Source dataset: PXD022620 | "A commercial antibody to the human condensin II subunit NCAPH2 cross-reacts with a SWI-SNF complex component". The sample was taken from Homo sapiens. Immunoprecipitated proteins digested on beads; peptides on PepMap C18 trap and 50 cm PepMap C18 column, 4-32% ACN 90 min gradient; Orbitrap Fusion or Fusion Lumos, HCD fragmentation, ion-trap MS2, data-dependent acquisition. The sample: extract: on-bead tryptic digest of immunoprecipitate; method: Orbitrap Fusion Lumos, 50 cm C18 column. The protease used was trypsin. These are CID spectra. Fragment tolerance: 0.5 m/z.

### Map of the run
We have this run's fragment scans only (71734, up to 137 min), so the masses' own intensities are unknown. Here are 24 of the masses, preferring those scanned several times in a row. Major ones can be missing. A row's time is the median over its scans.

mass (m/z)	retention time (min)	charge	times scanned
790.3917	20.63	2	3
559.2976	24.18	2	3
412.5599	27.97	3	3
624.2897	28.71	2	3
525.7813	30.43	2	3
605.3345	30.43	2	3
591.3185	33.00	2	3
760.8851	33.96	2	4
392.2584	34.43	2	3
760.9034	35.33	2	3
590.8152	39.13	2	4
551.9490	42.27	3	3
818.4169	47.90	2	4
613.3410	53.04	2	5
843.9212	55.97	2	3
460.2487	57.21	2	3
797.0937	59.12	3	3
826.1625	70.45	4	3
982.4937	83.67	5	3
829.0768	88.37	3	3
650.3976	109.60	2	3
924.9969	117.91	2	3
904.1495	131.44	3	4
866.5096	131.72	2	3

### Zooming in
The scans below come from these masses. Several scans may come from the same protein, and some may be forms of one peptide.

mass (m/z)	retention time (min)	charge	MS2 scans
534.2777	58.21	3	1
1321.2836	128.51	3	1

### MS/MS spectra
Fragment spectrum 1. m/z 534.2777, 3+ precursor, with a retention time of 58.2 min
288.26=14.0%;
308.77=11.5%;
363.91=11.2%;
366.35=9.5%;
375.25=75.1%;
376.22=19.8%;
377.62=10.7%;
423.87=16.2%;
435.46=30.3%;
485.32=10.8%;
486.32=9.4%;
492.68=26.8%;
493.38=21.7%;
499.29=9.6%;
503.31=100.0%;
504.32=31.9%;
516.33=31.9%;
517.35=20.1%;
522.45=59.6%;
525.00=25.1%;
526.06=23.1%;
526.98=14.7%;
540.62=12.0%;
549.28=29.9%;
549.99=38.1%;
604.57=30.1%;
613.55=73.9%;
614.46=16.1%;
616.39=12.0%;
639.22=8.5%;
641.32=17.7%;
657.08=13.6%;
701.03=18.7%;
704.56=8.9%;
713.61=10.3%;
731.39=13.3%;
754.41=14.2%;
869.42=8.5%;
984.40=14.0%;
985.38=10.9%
Suggested sequence: FHQLDIDDLQSIR with an M+1 precursor
Est. probability: 0.90
Alternatives: M[+15.9949]PLQRLDNDVDLR (confidence 0.05)
Protein: Carbonyl reductase [NADPH] 1 (CBR1, P16152) (or a close relative)
Marked peaks for the first candidate: 288.26: y2; 308.77: y5++; 366.35: y6++; 375.25: y3; 376.22: y3 M+1; 377.62: b6++; 423.87: y7++; 435.46: b7++; 485.32: y4-H2O or y12+++; 492.68: b8++; 503.31: y4; 504.32: y4 M+1; 549.28: b9++; 613.55: b10++; 616.39: y5; 641.32: b5; 657.08: b11++; 704.56: b12-H2O++; 713.61: b12++; 731.39: y6; 754.41: b6; 869.42: b7; 984.40: b8; 985.38: b8 M+1

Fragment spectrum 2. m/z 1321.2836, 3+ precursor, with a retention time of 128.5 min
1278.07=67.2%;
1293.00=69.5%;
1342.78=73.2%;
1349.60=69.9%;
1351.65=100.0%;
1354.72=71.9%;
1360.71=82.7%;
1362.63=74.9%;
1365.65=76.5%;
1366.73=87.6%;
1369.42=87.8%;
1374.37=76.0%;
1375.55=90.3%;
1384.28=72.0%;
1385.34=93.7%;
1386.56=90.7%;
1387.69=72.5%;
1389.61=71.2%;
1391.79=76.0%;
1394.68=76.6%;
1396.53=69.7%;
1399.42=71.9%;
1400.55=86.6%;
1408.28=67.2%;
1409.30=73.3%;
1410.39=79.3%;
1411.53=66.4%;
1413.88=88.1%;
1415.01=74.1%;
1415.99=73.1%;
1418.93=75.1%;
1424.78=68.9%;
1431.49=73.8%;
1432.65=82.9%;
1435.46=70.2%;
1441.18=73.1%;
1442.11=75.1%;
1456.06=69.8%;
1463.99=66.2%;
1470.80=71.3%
Suggested sequence: no peptide assigned

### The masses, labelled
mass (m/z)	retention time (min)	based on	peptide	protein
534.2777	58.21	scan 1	FHQLDIDDLQSIR with an M+1 precursor	CBR1 (or a close relative)
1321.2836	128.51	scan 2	no label	-